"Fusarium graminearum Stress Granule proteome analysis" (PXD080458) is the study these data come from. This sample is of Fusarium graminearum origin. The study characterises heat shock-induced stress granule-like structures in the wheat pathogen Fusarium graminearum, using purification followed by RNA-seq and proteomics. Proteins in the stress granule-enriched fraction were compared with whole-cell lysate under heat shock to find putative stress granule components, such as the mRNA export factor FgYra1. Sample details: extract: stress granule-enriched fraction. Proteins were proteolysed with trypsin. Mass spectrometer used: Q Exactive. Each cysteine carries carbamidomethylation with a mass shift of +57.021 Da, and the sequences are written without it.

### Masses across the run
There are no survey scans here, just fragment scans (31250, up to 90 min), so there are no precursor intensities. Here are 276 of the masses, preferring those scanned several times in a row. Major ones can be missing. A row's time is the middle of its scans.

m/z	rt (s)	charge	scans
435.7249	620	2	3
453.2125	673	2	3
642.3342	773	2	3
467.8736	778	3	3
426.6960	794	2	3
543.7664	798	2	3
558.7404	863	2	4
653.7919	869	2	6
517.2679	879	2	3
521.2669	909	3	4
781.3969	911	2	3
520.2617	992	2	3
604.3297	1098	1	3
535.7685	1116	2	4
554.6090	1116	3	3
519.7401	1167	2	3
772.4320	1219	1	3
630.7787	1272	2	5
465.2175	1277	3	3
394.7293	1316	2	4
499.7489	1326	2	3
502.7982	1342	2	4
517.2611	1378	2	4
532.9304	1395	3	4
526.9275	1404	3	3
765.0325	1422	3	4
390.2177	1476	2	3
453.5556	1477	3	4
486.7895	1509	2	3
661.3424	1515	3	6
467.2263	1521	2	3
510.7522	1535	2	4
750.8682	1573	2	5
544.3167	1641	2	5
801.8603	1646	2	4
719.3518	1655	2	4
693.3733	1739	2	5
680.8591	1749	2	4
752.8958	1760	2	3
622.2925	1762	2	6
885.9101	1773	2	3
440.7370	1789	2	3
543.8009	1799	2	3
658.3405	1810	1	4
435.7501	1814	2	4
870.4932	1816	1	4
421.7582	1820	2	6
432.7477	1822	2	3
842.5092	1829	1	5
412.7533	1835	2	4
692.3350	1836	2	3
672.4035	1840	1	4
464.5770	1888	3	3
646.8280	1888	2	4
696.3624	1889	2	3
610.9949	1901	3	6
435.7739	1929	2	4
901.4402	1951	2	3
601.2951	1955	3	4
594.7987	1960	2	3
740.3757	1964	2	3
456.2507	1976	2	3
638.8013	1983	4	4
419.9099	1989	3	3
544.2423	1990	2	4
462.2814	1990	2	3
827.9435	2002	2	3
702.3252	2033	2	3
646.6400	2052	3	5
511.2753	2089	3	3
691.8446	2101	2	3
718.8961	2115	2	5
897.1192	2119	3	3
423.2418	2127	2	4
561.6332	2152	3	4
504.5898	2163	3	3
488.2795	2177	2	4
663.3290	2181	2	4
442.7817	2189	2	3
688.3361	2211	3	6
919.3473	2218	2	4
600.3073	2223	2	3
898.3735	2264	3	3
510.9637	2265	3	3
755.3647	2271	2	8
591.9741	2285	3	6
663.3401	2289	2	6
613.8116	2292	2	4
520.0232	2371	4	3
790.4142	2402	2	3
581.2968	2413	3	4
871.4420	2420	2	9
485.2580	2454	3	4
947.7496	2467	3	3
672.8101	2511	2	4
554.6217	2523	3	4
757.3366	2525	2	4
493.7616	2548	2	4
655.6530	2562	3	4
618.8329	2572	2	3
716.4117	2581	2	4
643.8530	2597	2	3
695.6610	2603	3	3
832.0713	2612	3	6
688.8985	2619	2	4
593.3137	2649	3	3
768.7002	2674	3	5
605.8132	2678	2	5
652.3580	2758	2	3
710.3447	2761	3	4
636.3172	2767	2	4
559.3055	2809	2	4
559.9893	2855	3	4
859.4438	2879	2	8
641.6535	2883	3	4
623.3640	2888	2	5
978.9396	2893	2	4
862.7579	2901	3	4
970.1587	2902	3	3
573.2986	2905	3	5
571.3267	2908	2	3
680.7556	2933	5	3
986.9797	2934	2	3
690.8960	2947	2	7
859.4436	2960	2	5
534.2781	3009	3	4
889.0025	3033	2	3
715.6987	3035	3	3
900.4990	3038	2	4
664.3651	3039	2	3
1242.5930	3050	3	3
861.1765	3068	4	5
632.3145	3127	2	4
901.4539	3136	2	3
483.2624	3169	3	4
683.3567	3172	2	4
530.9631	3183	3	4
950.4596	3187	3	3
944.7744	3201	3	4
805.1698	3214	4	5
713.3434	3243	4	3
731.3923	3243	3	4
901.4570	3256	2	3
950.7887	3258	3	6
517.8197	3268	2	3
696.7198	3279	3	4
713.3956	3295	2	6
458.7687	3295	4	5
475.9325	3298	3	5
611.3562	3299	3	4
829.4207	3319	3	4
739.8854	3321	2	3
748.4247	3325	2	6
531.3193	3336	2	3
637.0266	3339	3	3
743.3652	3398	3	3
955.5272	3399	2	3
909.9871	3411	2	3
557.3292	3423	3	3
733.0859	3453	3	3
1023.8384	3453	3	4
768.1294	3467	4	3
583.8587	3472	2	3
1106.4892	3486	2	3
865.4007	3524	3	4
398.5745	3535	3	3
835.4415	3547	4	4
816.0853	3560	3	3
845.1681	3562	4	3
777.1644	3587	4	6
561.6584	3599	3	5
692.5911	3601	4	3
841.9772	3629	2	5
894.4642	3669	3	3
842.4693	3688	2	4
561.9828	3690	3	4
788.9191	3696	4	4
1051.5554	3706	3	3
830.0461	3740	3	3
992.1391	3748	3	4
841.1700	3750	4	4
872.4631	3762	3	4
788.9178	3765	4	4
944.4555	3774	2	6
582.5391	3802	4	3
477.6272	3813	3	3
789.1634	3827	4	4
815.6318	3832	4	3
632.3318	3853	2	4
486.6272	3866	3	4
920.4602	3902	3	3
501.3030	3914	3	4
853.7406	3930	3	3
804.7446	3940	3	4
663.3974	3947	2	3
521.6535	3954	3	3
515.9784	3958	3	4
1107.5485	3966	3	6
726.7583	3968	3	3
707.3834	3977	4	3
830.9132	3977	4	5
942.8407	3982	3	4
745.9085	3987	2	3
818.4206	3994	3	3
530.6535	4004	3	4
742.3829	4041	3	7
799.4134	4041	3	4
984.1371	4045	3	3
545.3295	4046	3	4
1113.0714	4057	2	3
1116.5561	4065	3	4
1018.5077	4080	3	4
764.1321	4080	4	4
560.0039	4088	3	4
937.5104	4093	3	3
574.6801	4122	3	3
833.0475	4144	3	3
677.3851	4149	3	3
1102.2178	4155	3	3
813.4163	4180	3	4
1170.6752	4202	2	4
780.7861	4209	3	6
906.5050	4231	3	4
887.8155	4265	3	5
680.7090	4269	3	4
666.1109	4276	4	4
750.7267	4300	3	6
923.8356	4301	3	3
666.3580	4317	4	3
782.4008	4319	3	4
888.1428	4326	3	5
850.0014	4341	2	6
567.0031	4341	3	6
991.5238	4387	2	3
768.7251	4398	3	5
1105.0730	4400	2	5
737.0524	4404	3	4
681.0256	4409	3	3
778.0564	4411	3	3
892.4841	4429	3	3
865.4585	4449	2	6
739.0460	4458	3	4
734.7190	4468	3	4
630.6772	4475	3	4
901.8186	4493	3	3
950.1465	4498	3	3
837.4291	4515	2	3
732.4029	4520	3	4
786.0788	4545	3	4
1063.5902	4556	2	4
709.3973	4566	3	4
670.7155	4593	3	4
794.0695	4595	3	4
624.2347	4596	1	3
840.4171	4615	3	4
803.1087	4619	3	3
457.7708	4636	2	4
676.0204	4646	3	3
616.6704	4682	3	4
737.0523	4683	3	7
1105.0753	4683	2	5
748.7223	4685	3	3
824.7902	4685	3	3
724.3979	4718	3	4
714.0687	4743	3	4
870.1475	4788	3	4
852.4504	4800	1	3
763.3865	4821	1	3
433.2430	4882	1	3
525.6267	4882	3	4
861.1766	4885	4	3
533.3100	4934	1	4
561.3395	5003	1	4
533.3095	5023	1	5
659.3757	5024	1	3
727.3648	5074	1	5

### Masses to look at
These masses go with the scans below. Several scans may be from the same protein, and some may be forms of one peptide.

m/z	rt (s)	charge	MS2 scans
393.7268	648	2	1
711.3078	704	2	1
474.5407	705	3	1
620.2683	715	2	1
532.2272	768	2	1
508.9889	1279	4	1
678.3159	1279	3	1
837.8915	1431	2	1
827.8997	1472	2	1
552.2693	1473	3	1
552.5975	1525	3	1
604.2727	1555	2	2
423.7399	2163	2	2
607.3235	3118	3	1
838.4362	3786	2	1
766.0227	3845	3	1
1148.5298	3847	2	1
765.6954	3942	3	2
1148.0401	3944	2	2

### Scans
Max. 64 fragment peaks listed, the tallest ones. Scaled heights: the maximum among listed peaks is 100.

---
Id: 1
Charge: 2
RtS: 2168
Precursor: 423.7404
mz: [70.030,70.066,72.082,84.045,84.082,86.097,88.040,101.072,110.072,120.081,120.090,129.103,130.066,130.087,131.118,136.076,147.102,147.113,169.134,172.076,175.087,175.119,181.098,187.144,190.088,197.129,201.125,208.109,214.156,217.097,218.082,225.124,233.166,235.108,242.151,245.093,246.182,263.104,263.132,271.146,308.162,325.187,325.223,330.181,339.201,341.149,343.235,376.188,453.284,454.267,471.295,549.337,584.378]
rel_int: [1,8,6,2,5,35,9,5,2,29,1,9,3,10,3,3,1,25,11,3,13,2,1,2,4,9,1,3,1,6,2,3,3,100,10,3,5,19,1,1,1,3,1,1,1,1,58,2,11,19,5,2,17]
Leading candidate: DFLQPVK
P(correct): 0.99
From: Cytochrome c peroxidase, mitochondrial (CCP1, Q4ING3, Gibberella zeae)
Explained peaks:
- 70.07: imm(P)
- 72.08: imm(V)
- 84.05: imm(Q-NH3)
- 84.08: imm(K-NH3)
- 86.10: imm(L/I)
- 88.04: a1+
- 101.07: imm(Q)
- 120.08: imm(F)
- 129.10: y1-H2O+
- 130.09: y1-NH3+
- 147.11: y1+
- 169.13: internal-PV-CO
- 197.13: internal-PV
- 214.16: internal-LQ-CO
- 235.11: a2+
- 242.15: internal-LQ
- 245.09: b2-H2O+
- 246.18: y2+
- 263.10: b2+
- 325.19: internal-QPV
- 325.22: y3-H2O+
- 339.20: internal-LQP
- 343.24: y3+
- 376.19: b3+
- 453.28: y4-H2O+
- 454.27: y4-NH3+
- 471.30: y4+
- 584.38: y5+

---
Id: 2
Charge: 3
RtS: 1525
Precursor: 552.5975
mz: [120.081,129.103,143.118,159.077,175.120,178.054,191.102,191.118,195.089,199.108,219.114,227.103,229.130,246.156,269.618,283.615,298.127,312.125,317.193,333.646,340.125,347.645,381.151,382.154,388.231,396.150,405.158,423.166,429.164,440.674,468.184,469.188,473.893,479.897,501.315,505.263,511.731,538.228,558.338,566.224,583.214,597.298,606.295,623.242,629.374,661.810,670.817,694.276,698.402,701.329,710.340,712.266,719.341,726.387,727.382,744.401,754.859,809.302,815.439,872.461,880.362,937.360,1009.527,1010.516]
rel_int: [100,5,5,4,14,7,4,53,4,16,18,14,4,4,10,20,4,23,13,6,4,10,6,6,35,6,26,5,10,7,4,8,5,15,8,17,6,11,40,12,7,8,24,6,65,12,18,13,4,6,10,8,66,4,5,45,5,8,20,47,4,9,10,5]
Leading candidate: FAPESDHGAN(deam)AGLAAAR
P(correct): 0.99
From: Cytochrome c peroxidase, mitochondrial (CCP1, Q4ING3, Gibberella zeae)
Explained peaks:
- 120.08: imm(F)
- 175.12: y1+
- 191.12: a2+
- 195.09: internal-HG
- 199.11: internal-PE-CO
- 219.11: b2+
- 227.10: internal-PE
- 229.13: y2-NH3+
- 246.16: y2+
- 317.19: y3+
- 340.13: internal-SDH
- 381.15: internal-DHGA
- 388.23: y4+
- 429.16: internal-PESD
- 479.90: y15+++
- 501.32: y5+
- 505.26: y11++
- 558.34: y6+
- 566.22: internal-PESDH
- 606.30: y13++
- 623.24: internal-PESDHG
- 629.37: y7+
- 661.81: y14-H2O++
- 670.82: y14++
- 710.34: y15-H2O++
- 719.34: y15++
- 727.38: y8-NH3+
- 744.40: y8+
- 754.86: y16++
- 815.44: y9+
- 872.46: y10+
- 1009.53: y11+

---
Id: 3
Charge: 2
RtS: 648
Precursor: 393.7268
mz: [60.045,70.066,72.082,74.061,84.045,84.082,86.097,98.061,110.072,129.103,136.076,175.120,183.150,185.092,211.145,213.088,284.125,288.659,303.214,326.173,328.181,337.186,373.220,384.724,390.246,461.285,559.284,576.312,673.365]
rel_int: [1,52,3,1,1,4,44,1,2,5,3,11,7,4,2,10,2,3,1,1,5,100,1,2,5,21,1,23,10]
Leading candidate: LPDASKR
P(correct): 0.99
From: Cytochrome c peroxidase, mitochondrial (CCP1, Q4ING3, Gibberella zeae)
Explained peaks:
- 60.05: imm(S)
- 70.07: imm(P)
- 84.08: imm(K-NH3)
- 86.10: imm(L/I)
- 175.12: y1+
- 183.15: a2+
- 185.09: internal-PD-CO
- 211.15: b2+
- 213.09: internal-PD
- 284.13: internal-PDA
- 288.66: y5++
- 303.21: y2+
- 326.17: b3+
- 328.18: y6-H2O++
- 337.19: y6++
- 373.22: y3-NH3+
- 384.72: p-H2O++
- 390.25: y3+
- 461.29: y4+
- 559.28: y5-NH3+
- 576.31: y5+
- 673.37: y6+

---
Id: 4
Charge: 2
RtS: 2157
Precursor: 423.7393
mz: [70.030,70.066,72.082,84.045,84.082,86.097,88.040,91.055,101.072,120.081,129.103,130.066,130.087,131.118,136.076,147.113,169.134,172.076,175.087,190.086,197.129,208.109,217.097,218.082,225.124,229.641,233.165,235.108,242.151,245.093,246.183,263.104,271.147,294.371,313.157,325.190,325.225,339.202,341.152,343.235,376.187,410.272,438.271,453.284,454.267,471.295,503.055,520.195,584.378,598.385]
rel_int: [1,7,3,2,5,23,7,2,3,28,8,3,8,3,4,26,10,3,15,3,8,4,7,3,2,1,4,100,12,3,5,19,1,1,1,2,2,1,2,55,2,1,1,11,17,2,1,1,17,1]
The same precursor as scan 1 and at about the same time. The peaks in common include scan 1's b2+, b3+, y1+, y2+, y3+, y4+ and y5+.
Leading candidate: DFLQPVK
P(correct): 0.99
From: Cytochrome c peroxidase, mitochondrial (CCP1, Q4ING3, Gibberella zeae)
Explained peaks:
- 70.07: imm(P)
- 72.08: imm(V)
- 84.05: imm(Q-NH3)
- 84.08: imm(K-NH3)
- 86.10: imm(L/I)
- 88.04: a1+
- 101.07: imm(Q)
- 120.08: imm(F)
- 129.10: y1-H2O+
- 130.09: y1-NH3+
- 147.11: y1+
- 169.13: internal-PV-CO
- 197.13: internal-PV
- 235.11: a2+
- 242.15: internal-LQ
- 245.09: b2-H2O+
- 246.18: y2+
- 263.10: b2+
- 325.19: internal-QPV
- 325.23: y3-H2O+
- 339.20: internal-LQP
- 343.24: y3+
- 376.19: b3+
- 438.27: internal-LQPV
- 453.28: y4-H2O+
- 454.27: y4-NH3+
- 471.30: y4+
- 584.38: y5+

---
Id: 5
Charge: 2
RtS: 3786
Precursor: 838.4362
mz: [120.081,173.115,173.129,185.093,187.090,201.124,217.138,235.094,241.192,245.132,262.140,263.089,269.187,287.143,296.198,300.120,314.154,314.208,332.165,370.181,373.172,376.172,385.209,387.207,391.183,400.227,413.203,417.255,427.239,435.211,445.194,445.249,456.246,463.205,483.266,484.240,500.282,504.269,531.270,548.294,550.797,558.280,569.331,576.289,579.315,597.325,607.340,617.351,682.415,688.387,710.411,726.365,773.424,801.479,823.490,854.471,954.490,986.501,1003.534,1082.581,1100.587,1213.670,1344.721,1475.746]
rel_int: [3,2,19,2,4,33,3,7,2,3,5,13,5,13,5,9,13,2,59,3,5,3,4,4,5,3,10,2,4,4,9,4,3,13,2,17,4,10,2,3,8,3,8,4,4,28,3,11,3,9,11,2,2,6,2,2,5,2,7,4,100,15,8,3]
Leading candidate: SLMMLPSDIALIEDK
P(correct): 0.99
From: Cytochrome c peroxidase, mitochondrial (CCP1, Q4ING3, Gibberella zeae)
Explained peaks:
- 173.13: a2+
- 185.09: internal-PS
- 201.12: b2+
- 217.14: internal-LM-CO
- 235.09: internal-MM-CO
- 245.13: internal-LM
- 262.14: y2+
- 263.09: internal-MM
- 300.12: internal-PSD
- 314.15: b3-H2O+
- 332.17: b3+
- 373.17: y3-H2O+
- 376.17: internal-LMM
- 391.18: y3+
- 413.20: internal-LPSD
- 435.21: a4+
- 445.19: b4-H2O+
- 463.21: b4+
- 484.24: internal-PSDIA
- 504.27: y4+
- 548.29: a5+
- 550.80: y10++
- 558.28: b5-H2O+
- 576.29: b5+
- 597.33: internal-PSDIAL
- 607.34: y11++
- 617.35: y5+
- 688.39: y6+
- 801.48: y7+
- 986.50: y9-NH3+
- 1003.53: y9+
- 1082.58: y10-H2O+
- 1100.59: y10+
- 1213.67: y11+
- 1344.72: y12+
- 1475.75: y13+

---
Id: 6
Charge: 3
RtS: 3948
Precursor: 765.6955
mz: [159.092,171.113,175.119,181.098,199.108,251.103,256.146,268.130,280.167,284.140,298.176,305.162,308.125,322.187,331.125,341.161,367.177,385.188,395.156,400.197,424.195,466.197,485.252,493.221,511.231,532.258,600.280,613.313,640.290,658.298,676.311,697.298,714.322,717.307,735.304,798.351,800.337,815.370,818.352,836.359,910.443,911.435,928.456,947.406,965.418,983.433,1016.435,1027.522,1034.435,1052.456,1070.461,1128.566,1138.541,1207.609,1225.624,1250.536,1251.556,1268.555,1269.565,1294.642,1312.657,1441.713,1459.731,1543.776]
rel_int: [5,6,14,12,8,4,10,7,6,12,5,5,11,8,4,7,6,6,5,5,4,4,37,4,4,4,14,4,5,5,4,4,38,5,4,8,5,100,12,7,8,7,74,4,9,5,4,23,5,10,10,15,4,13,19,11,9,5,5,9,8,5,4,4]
Leading candidate: SGYSGPWTFSPTVLTNDYFR
P(correct): 0.99
From: Cytochrome c peroxidase, mitochondrial (CCP1, Q4ING3, Gibberella zeae)
Explained peaks:
- 159.09: imm(W)
- 171.11: internal-PT-CO
- 175.12: y1+
- 181.10: internal-PT-H2O
- 199.11: internal-PT
- 251.10: internal-YS
- 256.15: internal-PW-CO
- 280.17: internal-PTV-H2O
- 284.14: internal-PW
- 298.18: internal-PTV
- 305.16: y2-NH3+
- 308.13: b3+
- 322.19: y2+
- 331.13: internal-TND
- 341.16: internal-GPW
- 367.18: internal-PWT-H2O
- 385.19: internal-PWT
- 395.16: b4+
- 485.25: y3+
- 532.26: internal-PWTF
- 600.28: y4+
- 613.31: y10++
- 697.30: y5-NH3+
- 714.32: y5+
- 717.31: b7-H2O+
- 735.30: b7+
- 798.35: y6-NH3+
- 815.37: y6+
- 818.35: b8-H2O+
- 836.36: b8+
- 910.44: y7-H2O+
- 911.44: y7-NH3+
- 928.46: y7+
- 965.42: b9-H2O+
- 983.43: b9+
- 1027.52: y8+
- 1052.46: b10-H2O+
- 1070.46: b10+
- 1128.57: y9+
- 1207.61: y10-H2O+
- 1225.62: y10+
- 1268.56: b12+
- 1269.57: b12+ iso1
- 1294.64: y11-H2O+
- 1312.66: y11+
- 1441.71: y12-H2O+
- 1459.73: y12+

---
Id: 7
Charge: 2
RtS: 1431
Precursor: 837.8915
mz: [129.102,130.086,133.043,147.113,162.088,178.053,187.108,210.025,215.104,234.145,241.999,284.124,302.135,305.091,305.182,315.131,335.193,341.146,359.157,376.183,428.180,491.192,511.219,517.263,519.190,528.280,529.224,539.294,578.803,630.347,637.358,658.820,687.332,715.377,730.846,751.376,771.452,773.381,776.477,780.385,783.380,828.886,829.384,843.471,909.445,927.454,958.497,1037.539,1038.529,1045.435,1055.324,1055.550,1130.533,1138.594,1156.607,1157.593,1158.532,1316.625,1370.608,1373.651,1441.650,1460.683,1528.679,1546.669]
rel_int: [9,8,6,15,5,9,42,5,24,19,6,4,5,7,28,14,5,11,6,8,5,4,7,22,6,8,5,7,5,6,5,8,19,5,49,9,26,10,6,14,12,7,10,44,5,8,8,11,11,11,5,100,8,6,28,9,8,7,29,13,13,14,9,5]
Leading candidate: DVSGCTPDGRLPDASK
P(correct): 0.99
From: Cytochrome c peroxidase, mitochondrial (CCP1, Q4ING3, Gibberella zeae)
Explained peaks:
- 129.10: y1-H2O+
- 130.09: y1-NH3+
- 133.04: imm(C(cam))
- 147.11: y1+
- 187.11: a2+
- 215.10: b2+
- 234.15: y2+
- 284.12: b3-H2O+
- 302.14: b3+
- 305.09: internal-SGC
- 305.18: y3+
- 341.15: b4-H2O+
- 359.16: b4+
- 491.19: a5+
- 517.26: y5+
- 519.19: b5+
- 528.28: y10++
- 539.29: internal-PDGRL
- 578.80: y11++
- 630.35: y6+
- 658.82: y12++
- 687.33: y13++
- 730.85: y14++
- 780.39: y15++
- 828.89: p-H2O++
- 829.38: p-NH3++
- 843.47: y8+
- 958.50: y9+
- 1037.54: y10-H2O+
- 1038.53: y10-NH3+
- 1045.44: b10+
- 1055.55: y10+
- 1130.53: a11+
- 1138.59: y11-H2O+
- 1156.61: y11+
- 1158.53: b11+
- 1316.63: y12+
- 1370.61: b13+
- 1373.65: y13+
- 1441.65: b14+
- 1460.68: y14+
- 1528.68: b15+

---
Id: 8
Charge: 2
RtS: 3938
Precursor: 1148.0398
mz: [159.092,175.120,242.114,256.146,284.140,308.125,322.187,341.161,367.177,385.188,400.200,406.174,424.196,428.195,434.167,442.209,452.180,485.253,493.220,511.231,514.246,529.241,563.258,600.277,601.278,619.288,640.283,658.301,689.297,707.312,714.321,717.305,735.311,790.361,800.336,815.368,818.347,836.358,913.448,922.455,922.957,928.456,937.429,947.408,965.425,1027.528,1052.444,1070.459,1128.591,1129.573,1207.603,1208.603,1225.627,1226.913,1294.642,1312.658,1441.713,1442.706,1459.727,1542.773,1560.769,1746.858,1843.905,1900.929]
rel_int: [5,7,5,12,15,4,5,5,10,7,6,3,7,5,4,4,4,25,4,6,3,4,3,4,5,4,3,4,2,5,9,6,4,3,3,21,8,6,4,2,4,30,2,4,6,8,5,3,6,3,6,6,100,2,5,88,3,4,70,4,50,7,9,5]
Same neutral mass as scan 6, in a different charge state and at about the same time. Shared peaks include that scan's y4+, y5+, y6+, y7+, y8+, y10+, y11+ and y12+.
Leading candidate: SGYSGPWTFSPTVLTNDYFR
P(correct): 0.99
From: Cytochrome c peroxidase, mitochondrial (CCP1, Q4ING3, Gibberella zeae)
Explained peaks:
- 159.09: imm(W)
- 175.12: y1+
- 242.11: internal-SGP
- 256.15: internal-PW-CO
- 284.14: internal-PW
- 308.13: b3+
- 322.19: y2+
- 341.16: internal-GPW
- 367.18: internal-PWT-H2O
- 385.19: internal-PWT
- 428.20: internal-SGPW
- 434.17: b5-H2O+
- 442.21: internal-GPWT
- 452.18: b5+
- 485.25: y3+
- 600.28: y4+
- 619.29: internal-PWTFS
- 707.31: a7+
- 714.32: y5+
- 717.31: b7-H2O+
- 735.31: b7+
- 815.37: y6+
- 818.35: b8-H2O+
- 836.36: b8+
- 913.45: y15-H2O++
- 922.46: y15++
- 922.96: y15++ iso1
- 928.46: y7+
- 965.43: b9-H2O+
- 1027.53: y8+
- 1052.44: b10-H2O+
- 1070.46: b10+
- 1207.60: y10-H2O+
- 1208.60: y10-NH3+
- 1225.63: y10+
- 1294.64: y11-H2O+
- 1312.66: y11+
- 1441.71: y12-H2O+
- 1442.71: y12-NH3+
- 1459.73: y12+
- 1542.77: y13-H2O+
- 1560.77: y13+
- 1746.86: y14+
- 1843.91: y15+
- 1900.93: y16+

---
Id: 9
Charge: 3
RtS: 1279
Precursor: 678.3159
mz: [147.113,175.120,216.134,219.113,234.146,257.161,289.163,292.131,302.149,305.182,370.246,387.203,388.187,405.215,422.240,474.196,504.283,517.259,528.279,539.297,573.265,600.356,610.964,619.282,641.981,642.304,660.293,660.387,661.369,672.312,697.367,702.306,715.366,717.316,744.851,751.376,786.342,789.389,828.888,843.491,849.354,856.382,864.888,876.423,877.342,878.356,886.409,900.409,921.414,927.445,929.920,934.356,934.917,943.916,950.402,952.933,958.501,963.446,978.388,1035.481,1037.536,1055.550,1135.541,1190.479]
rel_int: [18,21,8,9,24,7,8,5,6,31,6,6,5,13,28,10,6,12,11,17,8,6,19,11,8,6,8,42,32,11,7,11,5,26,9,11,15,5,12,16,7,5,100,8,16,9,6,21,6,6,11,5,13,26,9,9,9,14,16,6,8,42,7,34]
Relative to scan 7, the neutral mass is about 358.16 Da heavier. Shared peaks include that scan's y1+, y2+, y3+, y5+, y9+, y10+ and y10++. Moved by the same mass: scan 7's b2+ to 573.27 (b5+ here), b3+ to 660.29 (b6+ here), b4+ to 717.32 (b7+ here), b5+ to 877.34 (b8+ here).
Leading candidate: SDRDVSGCTPDGRLPDASK
P(correct): 0.99
From: Cytochrome c peroxidase, mitochondrial (CCP1, Q4ING3, Gibberella zeae)
Explained peaks:
- 147.11: y1+
- 216.13: y2-H2O+
- 234.15: y2+
- 305.18: y3+
- 422.24: y8++
- 474.20: b4+
- 517.26: y5+
- 528.28: y10++
- 539.30: internal-PDGRL
- 573.27: b5+
- 610.96: y17+++
- 660.29: b6+
- 672.31: p-H2O+++
- 702.31: b13++
- 717.32: b7+
- 828.89: y16-H2O++
- 849.35: a8+
- 856.38: b16-NH3++
- 864.89: b16++
- 877.34: b8+
- 900.41: b17++
- 934.92: b18-H2O++
- 943.92: b18++
- 950.40: a9+
- 958.50: y9+
- 978.39: b9+
- 1037.54: y10-H2O+
- 1055.55: y10+
- 1190.48: b11+

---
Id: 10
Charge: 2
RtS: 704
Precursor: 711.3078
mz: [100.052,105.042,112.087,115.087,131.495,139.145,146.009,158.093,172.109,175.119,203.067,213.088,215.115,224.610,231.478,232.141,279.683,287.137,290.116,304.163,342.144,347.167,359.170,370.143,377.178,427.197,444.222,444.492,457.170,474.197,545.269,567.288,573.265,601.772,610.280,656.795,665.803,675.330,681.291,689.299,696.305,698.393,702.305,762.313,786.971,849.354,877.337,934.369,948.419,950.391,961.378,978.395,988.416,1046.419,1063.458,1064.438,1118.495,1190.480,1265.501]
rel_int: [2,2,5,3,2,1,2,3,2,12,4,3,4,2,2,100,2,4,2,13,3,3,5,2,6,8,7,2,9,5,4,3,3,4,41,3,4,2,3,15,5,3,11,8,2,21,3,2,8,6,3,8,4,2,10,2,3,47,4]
Relative to scan 9, this peptide measures about 611.32 Da lighter. The peaks in common include that scan's b4+, b5+, b9+ and b11+. Shifted by that mass: scan 9's y9+ to 347.17 (y3+ here), y10+ to 444.22 (y4+ here).
Leading candidate: SDRDVSGCTPDGR
P(correct): 0.99
From: Cytochrome c peroxidase, mitochondrial (CCP1, Q4ING3, Gibberella zeae)
Explained peaks:
- 112.09: imm(R-NH3)
- 158.09: y1-NH3+
- 175.12: y1+
- 203.07: b2+
- 213.09: internal-PD
- 215.12: y2-NH3+
- 232.14: y2+
- 342.14: b3-NH3+
- 347.17: y3+
- 359.17: b3+
- 427.20: y4-NH3+
- 444.22: y4+
- 457.17: b4-NH3+
- 474.20: b4+
- 545.27: y5+
- 573.27: b5+
- 601.77: y11-NH3++
- 610.28: y11++
- 702.31: p-H2O++
- 849.35: y8+
- 948.42: y9+
- 961.38: b9-NH3+
- 978.40: b9+
- 1046.42: y10-NH3+
- 1063.46: y10+
- 1190.48: b11+

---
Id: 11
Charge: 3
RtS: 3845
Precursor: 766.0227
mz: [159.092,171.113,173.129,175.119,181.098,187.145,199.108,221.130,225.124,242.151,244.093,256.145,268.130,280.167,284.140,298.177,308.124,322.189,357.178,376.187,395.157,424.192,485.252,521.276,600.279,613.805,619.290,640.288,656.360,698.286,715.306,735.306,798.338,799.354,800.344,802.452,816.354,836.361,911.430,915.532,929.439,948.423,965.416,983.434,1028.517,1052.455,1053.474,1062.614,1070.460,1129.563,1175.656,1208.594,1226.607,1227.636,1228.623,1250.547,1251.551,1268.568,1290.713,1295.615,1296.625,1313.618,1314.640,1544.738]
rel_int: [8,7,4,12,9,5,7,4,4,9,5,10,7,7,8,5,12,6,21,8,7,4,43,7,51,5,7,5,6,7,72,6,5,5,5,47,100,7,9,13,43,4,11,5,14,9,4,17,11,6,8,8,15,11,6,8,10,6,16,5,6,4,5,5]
Against scan 8, this peptide measures about 0.98 Da heavier. The peaks in common include scan 8's b3+, b7+, b8+, b10+, y1+, y2+, y3+ and y4+. Moved by the same mass: scan 8's y5+ to 715.31, y6+ to 816.35, y7+ to 929.44, y8+ to 1028.52, y10+ to 1226.61.
Leading candidate: SGYSGPWTFSPTVLTN(deam)DYFR
P(correct): 0.99
From: Cytochrome c peroxidase, mitochondrial (CCP1, Q4ING3, Gibberella zeae)
Explained peaks:
- 159.09: imm(W)
- 171.11: internal-PT-CO
- 175.12: y1+
- 181.10: internal-PT-H2O
- 199.11: internal-PT
- 256.15: internal-PW-CO
- 280.17: internal-PTV-H2O
- 284.14: internal-PW
- 298.18: internal-PTV
- 308.12: b3+
- 322.19: y2+
- 395.16: b4+
- 485.25: y3+
- 600.28: y4+
- 613.81: y10++
- 619.29: internal-PWTFS
- 698.29: y5-NH3+
- 715.31: y5+
- 735.31: b7+
- 798.34: y6-H2O+
- 816.35: y6+
- 836.36: b8+
- 911.43: y7-H2O+
- 929.44: y7+
- 965.42: b9-H2O+
- 983.43: b9+
- 1028.52: y8+
- 1052.46: b10-H2O+
- 1070.46: b10+
- 1129.56: y9+
- 1208.59: y10-H2O+
- 1226.61: y10+
- 1250.55: b12-H2O+
- 1251.55: b12-H2O+ iso1
- 1268.57: b12+
- 1295.62: y11-H2O+
- 1296.63: y11-NH3+
- 1544.74: y13-NH3+

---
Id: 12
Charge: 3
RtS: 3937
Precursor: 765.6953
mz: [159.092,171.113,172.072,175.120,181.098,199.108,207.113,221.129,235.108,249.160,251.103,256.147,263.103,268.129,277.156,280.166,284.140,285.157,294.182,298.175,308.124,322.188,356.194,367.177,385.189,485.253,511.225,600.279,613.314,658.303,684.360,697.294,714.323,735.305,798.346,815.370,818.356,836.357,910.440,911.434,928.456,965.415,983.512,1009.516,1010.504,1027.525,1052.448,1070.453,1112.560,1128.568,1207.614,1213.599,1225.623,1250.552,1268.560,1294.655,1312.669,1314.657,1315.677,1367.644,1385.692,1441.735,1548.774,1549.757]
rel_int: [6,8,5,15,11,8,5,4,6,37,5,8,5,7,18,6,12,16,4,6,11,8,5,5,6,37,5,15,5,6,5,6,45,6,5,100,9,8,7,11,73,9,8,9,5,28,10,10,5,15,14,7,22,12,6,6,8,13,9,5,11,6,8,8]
Same precursor as scan 6 and at about the same time. Shared peaks include scan 6's y5+, y6+, y7+, y8+, y9+, y10+, y10++ and y11+.
Leading candidate: SGYSGPWTFSPTVLTNDYFR
P(correct): 0.99
From: Cytochrome c peroxidase, mitochondrial (CCP1, Q4ING3, Gibberella zeae)
Explained peaks:
- 159.09: imm(W)
- 171.11: internal-PT-CO
- 175.12: y1+
- 181.10: internal-PT-H2O
- 199.11: internal-PT
- 207.11: internal-FS-CO
- 235.11: internal-FS
- 251.10: internal-YS
- 256.15: internal-PW-CO
- 280.17: internal-PTV-H2O
- 284.14: internal-PW
- 298.18: internal-PTV
- 308.12: b3+
- 322.19: y2+
- 367.18: internal-PWT-H2O
- 385.19: internal-PWT
- 485.25: y3+
- 600.28: y4+
- 613.31: y10++
- 697.29: y5-NH3+
- 714.32: y5+
- 735.31: b7+
- 798.35: y6-NH3+
- 815.37: y6+
- 818.36: b8-H2O+
- 836.36: b8+
- 910.44: y7-H2O+
- 911.43: y7-NH3+
- 928.46: y7+
- 965.42: b9-H2O+
- 1009.52: y8-H2O+
- 1010.50: y8-NH3+
- 1027.53: y8+
- 1052.45: b10-H2O+
- 1070.45: b10+
- 1128.57: y9+
- 1207.61: y10-H2O+
- 1225.62: y10+
- 1250.55: b12-H2O+
- 1268.56: b12+
- 1294.66: y11-H2O+
- 1312.67: y11+
- 1367.64: b13+

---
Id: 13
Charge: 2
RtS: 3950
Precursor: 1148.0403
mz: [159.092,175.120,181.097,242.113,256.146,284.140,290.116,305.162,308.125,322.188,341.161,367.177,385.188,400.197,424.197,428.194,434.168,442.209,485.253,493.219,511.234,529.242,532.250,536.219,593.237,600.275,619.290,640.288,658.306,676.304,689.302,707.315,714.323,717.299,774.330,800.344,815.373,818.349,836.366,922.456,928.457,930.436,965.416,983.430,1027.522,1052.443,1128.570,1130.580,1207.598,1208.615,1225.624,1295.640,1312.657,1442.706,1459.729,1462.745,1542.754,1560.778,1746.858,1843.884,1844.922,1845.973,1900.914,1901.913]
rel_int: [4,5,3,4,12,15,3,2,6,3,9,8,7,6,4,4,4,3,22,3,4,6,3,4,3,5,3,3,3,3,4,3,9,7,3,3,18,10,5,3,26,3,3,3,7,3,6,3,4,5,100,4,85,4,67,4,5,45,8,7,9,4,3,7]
Same precursor as scan 8 and at about the same time. Shared peaks include that scan's y8+, y10+, y11+, y12+, y13+, y14+, y15++ and y16+.
Leading candidate: SGYSGPWTFSPTVLTNDYFR
P(correct): 0.99
From: Cytochrome c peroxidase, mitochondrial (CCP1, Q4ING3, Gibberella zeae)
Explained peaks:
- 159.09: imm(W)
- 175.12: y1+
- 242.11: internal-SGP
- 256.15: internal-PW-CO
- 284.14: internal-PW
- 290.12: b3-H2O+
- 305.16: y2-NH3+
- 308.13: b3+
- 322.19: y2+
- 341.16: internal-GPW
- 367.18: internal-PWT-H2O
- 385.19: internal-PWT
- 428.19: internal-SGPW
- 434.17: b5-H2O+
- 442.21: internal-GPWT
- 485.25: y3+
- 600.28: y4+
- 619.29: internal-PWTFS
- 714.32: y5+
- 717.30: b7-H2O+
- 815.37: y6+
- 818.35: b8-H2O+
- 836.37: b8+
- 922.46: y15++
- 928.46: y7+
- 965.42: b9-H2O+
- 983.43: b9+
- 1027.52: y8+
- 1052.44: b10-H2O+
- 1128.57: y9+
- 1225.62: y10+
- 1295.64: y11-NH3+
- 1312.66: y11+
- 1442.71: y12-NH3+
- 1459.73: y12+
- 1542.75: y13-H2O+
- 1560.78: y13+
- 1746.86: y14+
- 1900.91: y16+
- 1901.91: y16+ iso1

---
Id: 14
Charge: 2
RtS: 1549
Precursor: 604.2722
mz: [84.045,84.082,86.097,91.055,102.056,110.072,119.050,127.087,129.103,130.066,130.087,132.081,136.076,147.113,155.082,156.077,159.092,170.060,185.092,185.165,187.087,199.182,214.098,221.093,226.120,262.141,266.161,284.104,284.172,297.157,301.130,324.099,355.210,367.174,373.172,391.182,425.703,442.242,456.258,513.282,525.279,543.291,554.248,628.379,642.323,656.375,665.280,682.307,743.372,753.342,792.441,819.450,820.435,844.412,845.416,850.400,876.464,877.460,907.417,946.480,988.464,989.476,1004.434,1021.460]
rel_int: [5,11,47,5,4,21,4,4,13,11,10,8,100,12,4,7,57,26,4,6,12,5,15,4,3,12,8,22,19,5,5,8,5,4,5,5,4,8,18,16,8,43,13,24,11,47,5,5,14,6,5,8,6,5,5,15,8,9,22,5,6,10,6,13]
Leading candidate: WNGPAQYEDK
P(correct): 0.99
From: Cytochrome c peroxidase, mitochondrial (CCP1, Q4ING3, Gibberella zeae)
Explained peaks:
- 84.05: imm(E-H2O)
- 84.08: imm(K-NH3)
- 102.06: imm(E)
- 129.10: y1-H2O+
- 130.09: y1-NH3+
- 136.08: imm(Y)
- 147.11: y1+
- 159.09: imm(W)
- 226.12: internal-GPA
- 262.14: y2+
- 284.10: b2-NH3+
- 297.16: internal-PAQ
- 301.13: b2+
- 373.17: y3-H2O+
- 391.18: y3+
- 425.70: y7++
- 554.25: y4+
- 665.28: y5-NH3+
- 682.31: y5+
- 753.34: y6+
- 850.40: y7+
- 907.42: y8+
- 1004.43: y9-NH3+
- 1021.46: y9+

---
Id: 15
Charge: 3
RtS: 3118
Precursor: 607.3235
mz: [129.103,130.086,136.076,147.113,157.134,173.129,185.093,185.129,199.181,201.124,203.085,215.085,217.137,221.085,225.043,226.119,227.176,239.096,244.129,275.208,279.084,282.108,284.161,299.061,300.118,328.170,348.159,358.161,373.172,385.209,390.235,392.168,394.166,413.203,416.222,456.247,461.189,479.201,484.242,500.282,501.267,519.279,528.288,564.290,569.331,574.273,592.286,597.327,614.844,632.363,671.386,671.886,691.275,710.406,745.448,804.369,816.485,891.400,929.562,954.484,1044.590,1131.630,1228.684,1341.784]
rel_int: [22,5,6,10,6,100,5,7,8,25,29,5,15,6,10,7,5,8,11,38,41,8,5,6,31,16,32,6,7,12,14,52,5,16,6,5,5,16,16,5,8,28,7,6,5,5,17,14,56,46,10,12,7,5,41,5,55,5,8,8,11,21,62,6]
Leading candidate: SLM(ox)MLPSDIALIEDKK
P(correct): 0.95
From: Cytochrome c peroxidase, mitochondrial (CCP1, Q4ING3, Gibberella zeae)
Explained peaks:
- 129.10: y1-H2O+
- 130.09: y1-NH3+
- 147.11: y1+
- 157.13: internal-IA-CO
- 173.13: a2+
- 185.09: internal-PS
- 185.13: internal-IA
- 199.18: internal-LI-CO
- 201.12: b2+
- 227.18: internal-LI
- 244.13: internal-DK
- 275.21: y2+
- 279.08: internal-M(ox)M
- 282.11: internal-PSD-H2O
- 284.16: b3-CH4SO+
- 300.12: internal-PSD
- 348.16: b3+
- 358.16: internal-IED
- 373.17: internal-EDK
- 390.24: y3+
- 392.17: internal-LM(ox)M
- 413.20: internal-LPSD
- 461.19: b4-H2O+
- 479.20: b4+
- 484.24: internal-PSDIA
- 501.27: y4-H2O+
- 519.28: y4+
- 528.29: b5-CH4SO+
- 564.29: a5+
- 574.27: b5-H2O+
- 592.29: b5+
- 597.33: internal-PSDIAL
- 614.84: y11++
- 632.36: y5+
- 671.39: y12++
- 671.89: y12++ iso1
- 745.45: y6+
- 816.49: y7+
- 891.40: b8+
- 929.56: y8+
- 1044.59: y9+
- 1131.63: y10+
- 1228.68: y11+

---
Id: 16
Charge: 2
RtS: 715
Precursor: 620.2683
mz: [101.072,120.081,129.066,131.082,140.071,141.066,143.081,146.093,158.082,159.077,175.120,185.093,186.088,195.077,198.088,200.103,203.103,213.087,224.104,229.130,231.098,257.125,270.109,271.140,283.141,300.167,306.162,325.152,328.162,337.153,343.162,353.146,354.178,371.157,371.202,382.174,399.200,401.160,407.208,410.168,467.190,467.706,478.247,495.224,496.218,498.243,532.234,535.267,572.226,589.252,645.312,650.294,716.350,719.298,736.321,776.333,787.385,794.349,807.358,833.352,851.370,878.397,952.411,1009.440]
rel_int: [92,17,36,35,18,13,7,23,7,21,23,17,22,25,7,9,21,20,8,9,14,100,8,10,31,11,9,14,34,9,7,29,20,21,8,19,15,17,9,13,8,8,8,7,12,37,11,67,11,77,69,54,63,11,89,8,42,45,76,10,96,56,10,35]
Leading candidate: ETGTGGSN(deam)GATMR
P(correct): 0.99
From: Cytochrome c peroxidase, mitochondrial (CCP1, Q4ING3, Gibberella zeae)
Explained peaks:
- 175.12: y1+
- 203.10: a2+
- 213.09: b2-H2O+
- 231.10: b2+
- 270.11: b3-H2O+
- 306.16: y2+
- 371.16: b4-H2O+
- 407.21: y3+
- 467.71: y10-H2O++
- 478.25: y4+
- 496.22: y11-H2O++
- 535.27: y5+
- 650.29: y6+
- 776.33: y8-H2O+
- 794.35: y8+
- 833.35: y9-H2O+
- 851.37: y9+
- 952.41: y10+
- 1009.44: y11+

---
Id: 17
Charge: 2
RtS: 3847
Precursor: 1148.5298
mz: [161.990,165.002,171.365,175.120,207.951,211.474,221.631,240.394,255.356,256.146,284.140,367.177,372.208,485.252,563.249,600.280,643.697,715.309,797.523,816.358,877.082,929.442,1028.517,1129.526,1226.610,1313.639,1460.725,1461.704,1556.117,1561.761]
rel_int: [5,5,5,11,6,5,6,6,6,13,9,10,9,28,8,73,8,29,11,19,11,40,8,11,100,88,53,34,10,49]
Same neutral mass as scan 11, at another charge and at about the same time. Shared peaks include that scan's y1+, y3+, y4+, y5+, y6+, y7+, y8+ and y10+.
Leading candidate: SGYSGPWTFSPTVLTN(deam)DYFR
P(correct): 0.99
From: Cytochrome c peroxidase, mitochondrial (CCP1, Q4ING3, Gibberella zeae)
Explained peaks:
- 175.12: y1+
- 256.15: internal-PW-CO
- 284.14: internal-PW
- 485.25: y3+
- 600.28: y4+
- 715.31: y5+
- 816.36: y6+
- 929.44: y7+
- 1028.52: y8+
- 1226.61: y10+
- 1313.64: y11+
- 1460.73: y12+
- 1561.76: y13+

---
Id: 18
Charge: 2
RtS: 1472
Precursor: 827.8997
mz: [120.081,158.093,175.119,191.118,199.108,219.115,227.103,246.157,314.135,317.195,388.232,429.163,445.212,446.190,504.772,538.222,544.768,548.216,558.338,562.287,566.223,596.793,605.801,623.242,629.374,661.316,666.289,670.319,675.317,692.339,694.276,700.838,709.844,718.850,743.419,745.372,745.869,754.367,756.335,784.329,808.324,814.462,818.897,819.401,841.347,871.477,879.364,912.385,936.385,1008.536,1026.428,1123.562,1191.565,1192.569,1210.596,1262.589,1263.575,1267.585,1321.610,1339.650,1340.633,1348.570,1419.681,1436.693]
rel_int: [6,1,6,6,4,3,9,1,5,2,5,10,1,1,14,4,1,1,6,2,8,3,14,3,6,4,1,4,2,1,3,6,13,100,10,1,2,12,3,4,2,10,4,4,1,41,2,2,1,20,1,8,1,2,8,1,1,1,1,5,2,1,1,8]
Relative to scan 2, this peptide measures about 0.99 Da lighter. Shared peaks include that scan's b2+, y1+, y2+, y3+, y4+, y6+ and y7+. Shifted by that mass, divided by the ion's charge: scan 2's y8+ to 743.42, y9+ to 814.46, y10+ to 871.48, y11+ to 1008.54, y11++ to 504.77.
Leading candidate: FAPESDHGANAGLAAAR
P(correct): 0.99
From: Cytochrome c peroxidase, mitochondrial (CCP1, Q4ING3, Gibberella zeae)
Explained peaks:
- 120.08: imm(F)
- 158.09: y1-NH3+
- 175.12: y1+
- 191.12: a2+
- 199.11: internal-PE-CO
- 219.12: b2+
- 227.10: internal-PE
- 246.16: y2+
- 314.14: internal-PES
- 317.20: y3+
- 388.23: y4+
- 429.16: internal-PESD
- 445.21: b4+
- 504.77: y11++
- 558.34: y6+
- 562.29: y12++
- 566.22: internal-PESDH
- 596.79: y13-H2O++
- 605.80: y13++
- 623.24: internal-PESDHG
- 629.37: y7+
- 661.32: y14-H2O++
- 670.32: y14++
- 709.84: y15-H2O++
- 718.85: y15++
- 743.42: y8+
- 754.37: y16++
- 756.34: a7+
- 784.33: b7+
- 814.46: y9+
- 818.90: p-H2O++
- 819.40: p-H2O++ iso1
- 841.35: b8+
- 871.48: y10+
- 912.39: b9+
- 1008.54: y11+
- 1026.43: b10+
- 1123.56: y12+
- 1210.60: y13+
- 1267.59: b13+
- 1339.65: y14+
- 1419.68: y15-NH3+
- 1436.69: y15+

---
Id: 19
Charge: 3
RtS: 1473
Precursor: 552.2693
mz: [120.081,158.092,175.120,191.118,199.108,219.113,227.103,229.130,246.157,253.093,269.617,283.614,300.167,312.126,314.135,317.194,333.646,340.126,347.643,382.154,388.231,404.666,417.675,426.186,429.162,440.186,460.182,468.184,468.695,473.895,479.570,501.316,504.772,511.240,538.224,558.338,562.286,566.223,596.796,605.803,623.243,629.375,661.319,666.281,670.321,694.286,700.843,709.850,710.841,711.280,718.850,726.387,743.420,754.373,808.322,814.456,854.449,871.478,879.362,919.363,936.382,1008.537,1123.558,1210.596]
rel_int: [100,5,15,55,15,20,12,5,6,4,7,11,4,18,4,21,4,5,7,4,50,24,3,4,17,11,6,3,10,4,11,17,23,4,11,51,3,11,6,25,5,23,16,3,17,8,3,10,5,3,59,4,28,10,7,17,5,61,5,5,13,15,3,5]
The same neutral mass as scan 18, at another charge and at about the same time. Recurring here: scan 18's y11++, y12+, y12++, y13+, y13++, y14++, y15++ and y16++.
Leading candidate: FAPESDHGANAGLAAAR
P(correct): 0.99
From: Cytochrome c peroxidase, mitochondrial (CCP1, Q4ING3, Gibberella zeae)
Explained peaks:
- 120.08: imm(F)
- 158.09: y1-NH3+
- 175.12: y1+
- 191.12: a2+
- 199.11: internal-PE-CO
- 219.11: b2+
- 227.10: internal-PE
- 229.13: y2-NH3+
- 246.16: y2+
- 253.09: internal-DH
- 300.17: y3-NH3+
- 314.14: internal-PES
- 317.19: y3+
- 340.13: internal-SDH
- 388.23: y4+
- 429.16: internal-PESD
- 479.57: y15+++
- 501.32: y5+
- 504.77: y11++
- 558.34: y6+
- 562.29: y12++
- 566.22: internal-PESDH
- 596.80: y13-H2O++
- 605.80: y13++
- 623.24: internal-PESDHG
- 629.38: y7+
- 661.32: y14-H2O++
- 670.32: y14++
- 709.85: y15-H2O++
- 718.85: y15++
- 726.39: y8-NH3+
- 743.42: y8+
- 754.37: y16++
- 814.46: y9+
- 854.45: y10-NH3+
- 871.48: y10+
- 1008.54: y11+
- 1123.56: y12+
- 1210.60: y13+

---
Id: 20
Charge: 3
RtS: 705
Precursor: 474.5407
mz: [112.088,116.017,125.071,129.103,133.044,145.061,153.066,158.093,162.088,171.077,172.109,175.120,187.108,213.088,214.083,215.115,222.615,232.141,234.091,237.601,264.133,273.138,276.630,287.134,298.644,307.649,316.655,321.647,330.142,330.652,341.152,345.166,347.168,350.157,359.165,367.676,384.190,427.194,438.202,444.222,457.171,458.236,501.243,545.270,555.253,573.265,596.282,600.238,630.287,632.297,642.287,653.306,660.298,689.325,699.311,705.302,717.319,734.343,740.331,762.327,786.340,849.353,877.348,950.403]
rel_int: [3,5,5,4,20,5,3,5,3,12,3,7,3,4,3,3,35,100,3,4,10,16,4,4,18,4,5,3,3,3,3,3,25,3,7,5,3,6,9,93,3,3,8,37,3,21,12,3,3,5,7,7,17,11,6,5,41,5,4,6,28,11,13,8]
The same neutral mass as scan 10, at another charge and at about the same time. Recurring here: scan 10's b3+, b5+, y1+, y2+, y3+, y4+, y5+ and y8+.
Leading candidate: SDRDVSGCTPDGR
P(correct): 0.99
From: Cytochrome c peroxidase, mitochondrial (CCP1, Q4ING3, Gibberella zeae)
Explained peaks:
- 112.09: imm(R-NH3)
- 133.04: imm(C(cam))
- 145.06: internal-SG
- 158.09: y1-NH3+
- 175.12: y1+
- 187.11: internal-VS
- 213.09: internal-PD
- 215.12: y2-NH3+
- 222.62: y4++
- 232.14: y2+
- 237.60: b4++
- 264.13: y5-H2O++
- 273.14: y5++
- 287.13: b5++
- 321.65: b6-H2O++
- 330.14: y3-NH3+
- 330.65: b6++
- 347.17: y3+
- 350.16: b7-H2O++
- 359.17: b3+
- 427.19: y4-NH3+
- 444.22: y4+
- 457.17: b4-NH3+
- 458.24: internal-RDVS
- 545.27: y5+
- 555.25: b5-H2O+
- 573.27: b5+
- 632.30: a6+
- 642.29: b6-H2O+
- 660.30: b6+
- 689.33: a7+
- 699.31: b7-H2O+
- 705.30: y6+
- 717.32: b7+
- 762.33: y7+
- 849.35: y8+
- 877.35: b8+

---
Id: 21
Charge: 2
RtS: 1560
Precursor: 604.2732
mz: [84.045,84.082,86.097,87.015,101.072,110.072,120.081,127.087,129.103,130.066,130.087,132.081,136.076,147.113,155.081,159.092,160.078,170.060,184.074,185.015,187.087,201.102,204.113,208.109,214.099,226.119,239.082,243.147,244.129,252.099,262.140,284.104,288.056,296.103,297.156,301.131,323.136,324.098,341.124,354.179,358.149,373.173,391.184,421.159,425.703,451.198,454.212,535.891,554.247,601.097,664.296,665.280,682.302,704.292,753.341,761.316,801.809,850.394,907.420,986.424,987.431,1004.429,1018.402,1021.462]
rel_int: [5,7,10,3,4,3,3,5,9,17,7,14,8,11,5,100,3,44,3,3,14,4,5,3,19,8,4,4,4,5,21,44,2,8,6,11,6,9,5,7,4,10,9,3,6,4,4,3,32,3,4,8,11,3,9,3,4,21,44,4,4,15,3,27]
Same precursor as scan 14 and at about the same time. Shared peaks include that scan's y3+, y4+, y5+, y6+, y7+, y7++, y8+ and y9+.
Leading candidate: WNGPAQYEDK
P(correct): 0.99
From: Cytochrome c peroxidase, mitochondrial (CCP1, Q4ING3, Gibberella zeae)
Explained peaks:
- 84.05: imm(E-H2O)
- 84.08: imm(K-NH3)
- 101.07: imm(Q)
- 127.09: internal-GP-CO
- 129.10: y1-H2O+
- 130.09: y1-NH3+
- 136.08: imm(Y)
- 147.11: y1+
- 155.08: internal-GP
- 159.09: imm(W)
- 226.12: internal-GPA
- 244.13: y2-H2O+
- 262.14: y2+
- 284.10: b2-NH3+
- 297.16: internal-PAQ
- 301.13: b2+
- 341.12: b3-NH3+
- 354.18: internal-GPAQ
- 358.15: b3+
- 373.17: y3-H2O+
- 391.18: y3+
- 425.70: y7++
- 454.21: y8++
- 554.25: y4+
- 664.30: y5-H2O+
- 665.28: y5-NH3+
- 682.30: y5+
- 704.29: internal-PAQYED
- 753.34: y6+
- 850.39: y7+
- 907.42: y8+
- 1004.43: y9-NH3+
- 1021.46: y9+

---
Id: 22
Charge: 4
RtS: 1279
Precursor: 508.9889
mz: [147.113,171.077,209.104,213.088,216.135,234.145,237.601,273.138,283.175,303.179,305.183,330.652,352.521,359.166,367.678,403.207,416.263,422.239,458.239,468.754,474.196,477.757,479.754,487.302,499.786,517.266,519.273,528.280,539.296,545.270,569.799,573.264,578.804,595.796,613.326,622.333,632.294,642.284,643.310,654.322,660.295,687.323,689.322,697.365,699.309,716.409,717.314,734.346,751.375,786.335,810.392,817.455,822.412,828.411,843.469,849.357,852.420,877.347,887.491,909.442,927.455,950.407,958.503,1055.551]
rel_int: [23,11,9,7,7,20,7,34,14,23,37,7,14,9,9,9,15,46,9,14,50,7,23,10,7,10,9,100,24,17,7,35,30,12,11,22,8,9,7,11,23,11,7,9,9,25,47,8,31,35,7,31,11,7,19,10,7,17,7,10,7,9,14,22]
The same neutral mass as scan 9, in a different charge state and at about the same time. The peaks in common include scan 9's y1+, y2+, y3+, y5+, y8++, y9+, y10+ and y10++.
Leading candidate: SDRDVSGCTPDGRLPDASK
P(correct): 0.99
From: Cytochrome c peroxidase, mitochondrial (CCP1, Q4ING3, Gibberella zeae)
Explained peaks:
- 147.11: y1+
- 213.09: internal-PD
- 216.14: y2-H2O+
- 234.15: y2+
- 237.60: b4++
- 305.18: y3+
- 330.65: b6++
- 352.52: y10+++
- 359.17: b3+
- 422.24: y8++
- 458.24: internal-RDVS
- 474.20: b4+
- 479.75: y9++
- 517.27: y5+
- 519.27: y10-H2O++
- 528.28: y10++
- 539.30: internal-PDGRL
- 545.27: a5+
- 569.80: y11-H2O++
- 573.26: b5+
- 578.80: y11++
- 613.33: y6-NH3+
- 642.28: b6-H2O+
- 660.30: b6+
- 687.32: y13++
- 689.32: a7+
- 699.31: b7-H2O+
- 717.31: b7+
- 843.47: y8+
- 849.36: a8+
- 877.35: b8+
- 958.50: y9+
- 1055.55: y10+

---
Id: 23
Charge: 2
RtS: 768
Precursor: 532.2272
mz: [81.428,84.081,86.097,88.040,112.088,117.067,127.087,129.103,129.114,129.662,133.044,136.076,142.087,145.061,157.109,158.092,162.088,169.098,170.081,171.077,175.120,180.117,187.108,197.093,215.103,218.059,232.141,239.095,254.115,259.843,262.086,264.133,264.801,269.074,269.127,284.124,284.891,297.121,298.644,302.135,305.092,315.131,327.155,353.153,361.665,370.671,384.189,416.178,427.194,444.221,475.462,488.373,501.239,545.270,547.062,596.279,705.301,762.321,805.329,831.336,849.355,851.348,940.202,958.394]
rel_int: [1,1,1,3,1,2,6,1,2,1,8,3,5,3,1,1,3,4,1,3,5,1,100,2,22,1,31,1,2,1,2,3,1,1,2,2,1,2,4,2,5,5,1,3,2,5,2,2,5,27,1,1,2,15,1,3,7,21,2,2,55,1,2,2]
Relative to scan 20, this peptide measures about 358.16 Da lighter. Recurring here: that scan's y1+, y2+, y4+, y5+, y6+, y7+ and y8+. Shifted by that mass: scan 20's b5+ to 215.10 (b2+ here), b6+ to 302.14 (b3+ here).
Leading candidate: DVSGCTPDGR
P(correct): 0.99
From: Cytochrome c peroxidase, mitochondrial (CCP1, Q4ING3, Gibberella zeae)
Explained peaks:
- 88.04: a1+
- 112.09: imm(R-NH3)
- 117.07: internal-SG-CO
- 129.11: imm(R)
- 133.04: imm(C(cam))
- 145.06: internal-SG
- 157.11: y1-H2O+
- 158.09: y1-NH3+
- 175.12: y1+
- 187.11: a2+
- 197.09: b2-H2O+
- 215.10: b2+
- 218.06: internal-GC
- 232.14: y2+
- 262.09: internal-CT
- 264.13: y5-H2O++
- 284.12: b3-H2O+
- 302.14: b3+
- 305.09: internal-SGC
- 353.15: y6++
- 416.18: y8-H2O++
- 427.19: y4-NH3+
- 444.22: y4+
- 545.27: y5+
- 705.30: y6+
- 762.32: y7+
- 831.34: y8-H2O+
- 849.36: y8+

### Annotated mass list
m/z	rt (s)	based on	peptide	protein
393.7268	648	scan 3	LPDASKR	CCP1
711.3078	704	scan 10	SDRDVSGCTPDGR	CCP1
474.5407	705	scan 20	SDRDVSGCTPDGR	CCP1
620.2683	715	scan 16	ETGTGGSN(deam)GATMR	CCP1
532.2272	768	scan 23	DVSGCTPDGR	CCP1
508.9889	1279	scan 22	SDRDVSGCTPDGRLPDASK	CCP1
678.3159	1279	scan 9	SDRDVSGCTPDGRLPDASK	CCP1
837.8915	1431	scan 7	DVSGCTPDGRLPDASK	CCP1
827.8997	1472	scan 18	FAPESDHGANAGLAAAR	CCP1
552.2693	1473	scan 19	FAPESDHGANAGLAAAR	CCP1
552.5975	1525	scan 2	FAPESDHGAN(deam)AGLAAAR	CCP1
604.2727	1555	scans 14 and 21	WNGPAQYEDK	CCP1
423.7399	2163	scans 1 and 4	DFLQPVK	CCP1
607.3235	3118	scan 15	SLM(ox)MLPSDIALIEDKK	CCP1
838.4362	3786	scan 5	SLMMLPSDIALIEDK	CCP1
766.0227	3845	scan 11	SGYSGPWTFSPTVLTN(deam)DYFR	CCP1
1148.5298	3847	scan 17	SGYSGPWTFSPTVLTN(deam)DYFR	CCP1
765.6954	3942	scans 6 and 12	SGYSGPWTFSPTVLTNDYFR	CCP1
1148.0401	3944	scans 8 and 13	SGYSGPWTFSPTVLTNDYFR	CCP1

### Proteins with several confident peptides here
- Scans 1, 2, 3, 4, 5, 6, 7, 8, 9, 10, 11, 12, 13, 14, 15, 16, 17, 18, 19, 20, 21, 22 and 23: 12 peptides of Cytochrome c peroxidase, mitochondrial (CCP1, Q4ING3, Gibberella zeae). These scans cover residues 124-160, 195-214, 249-268, 280-289 and 293-308 of its 358 residues.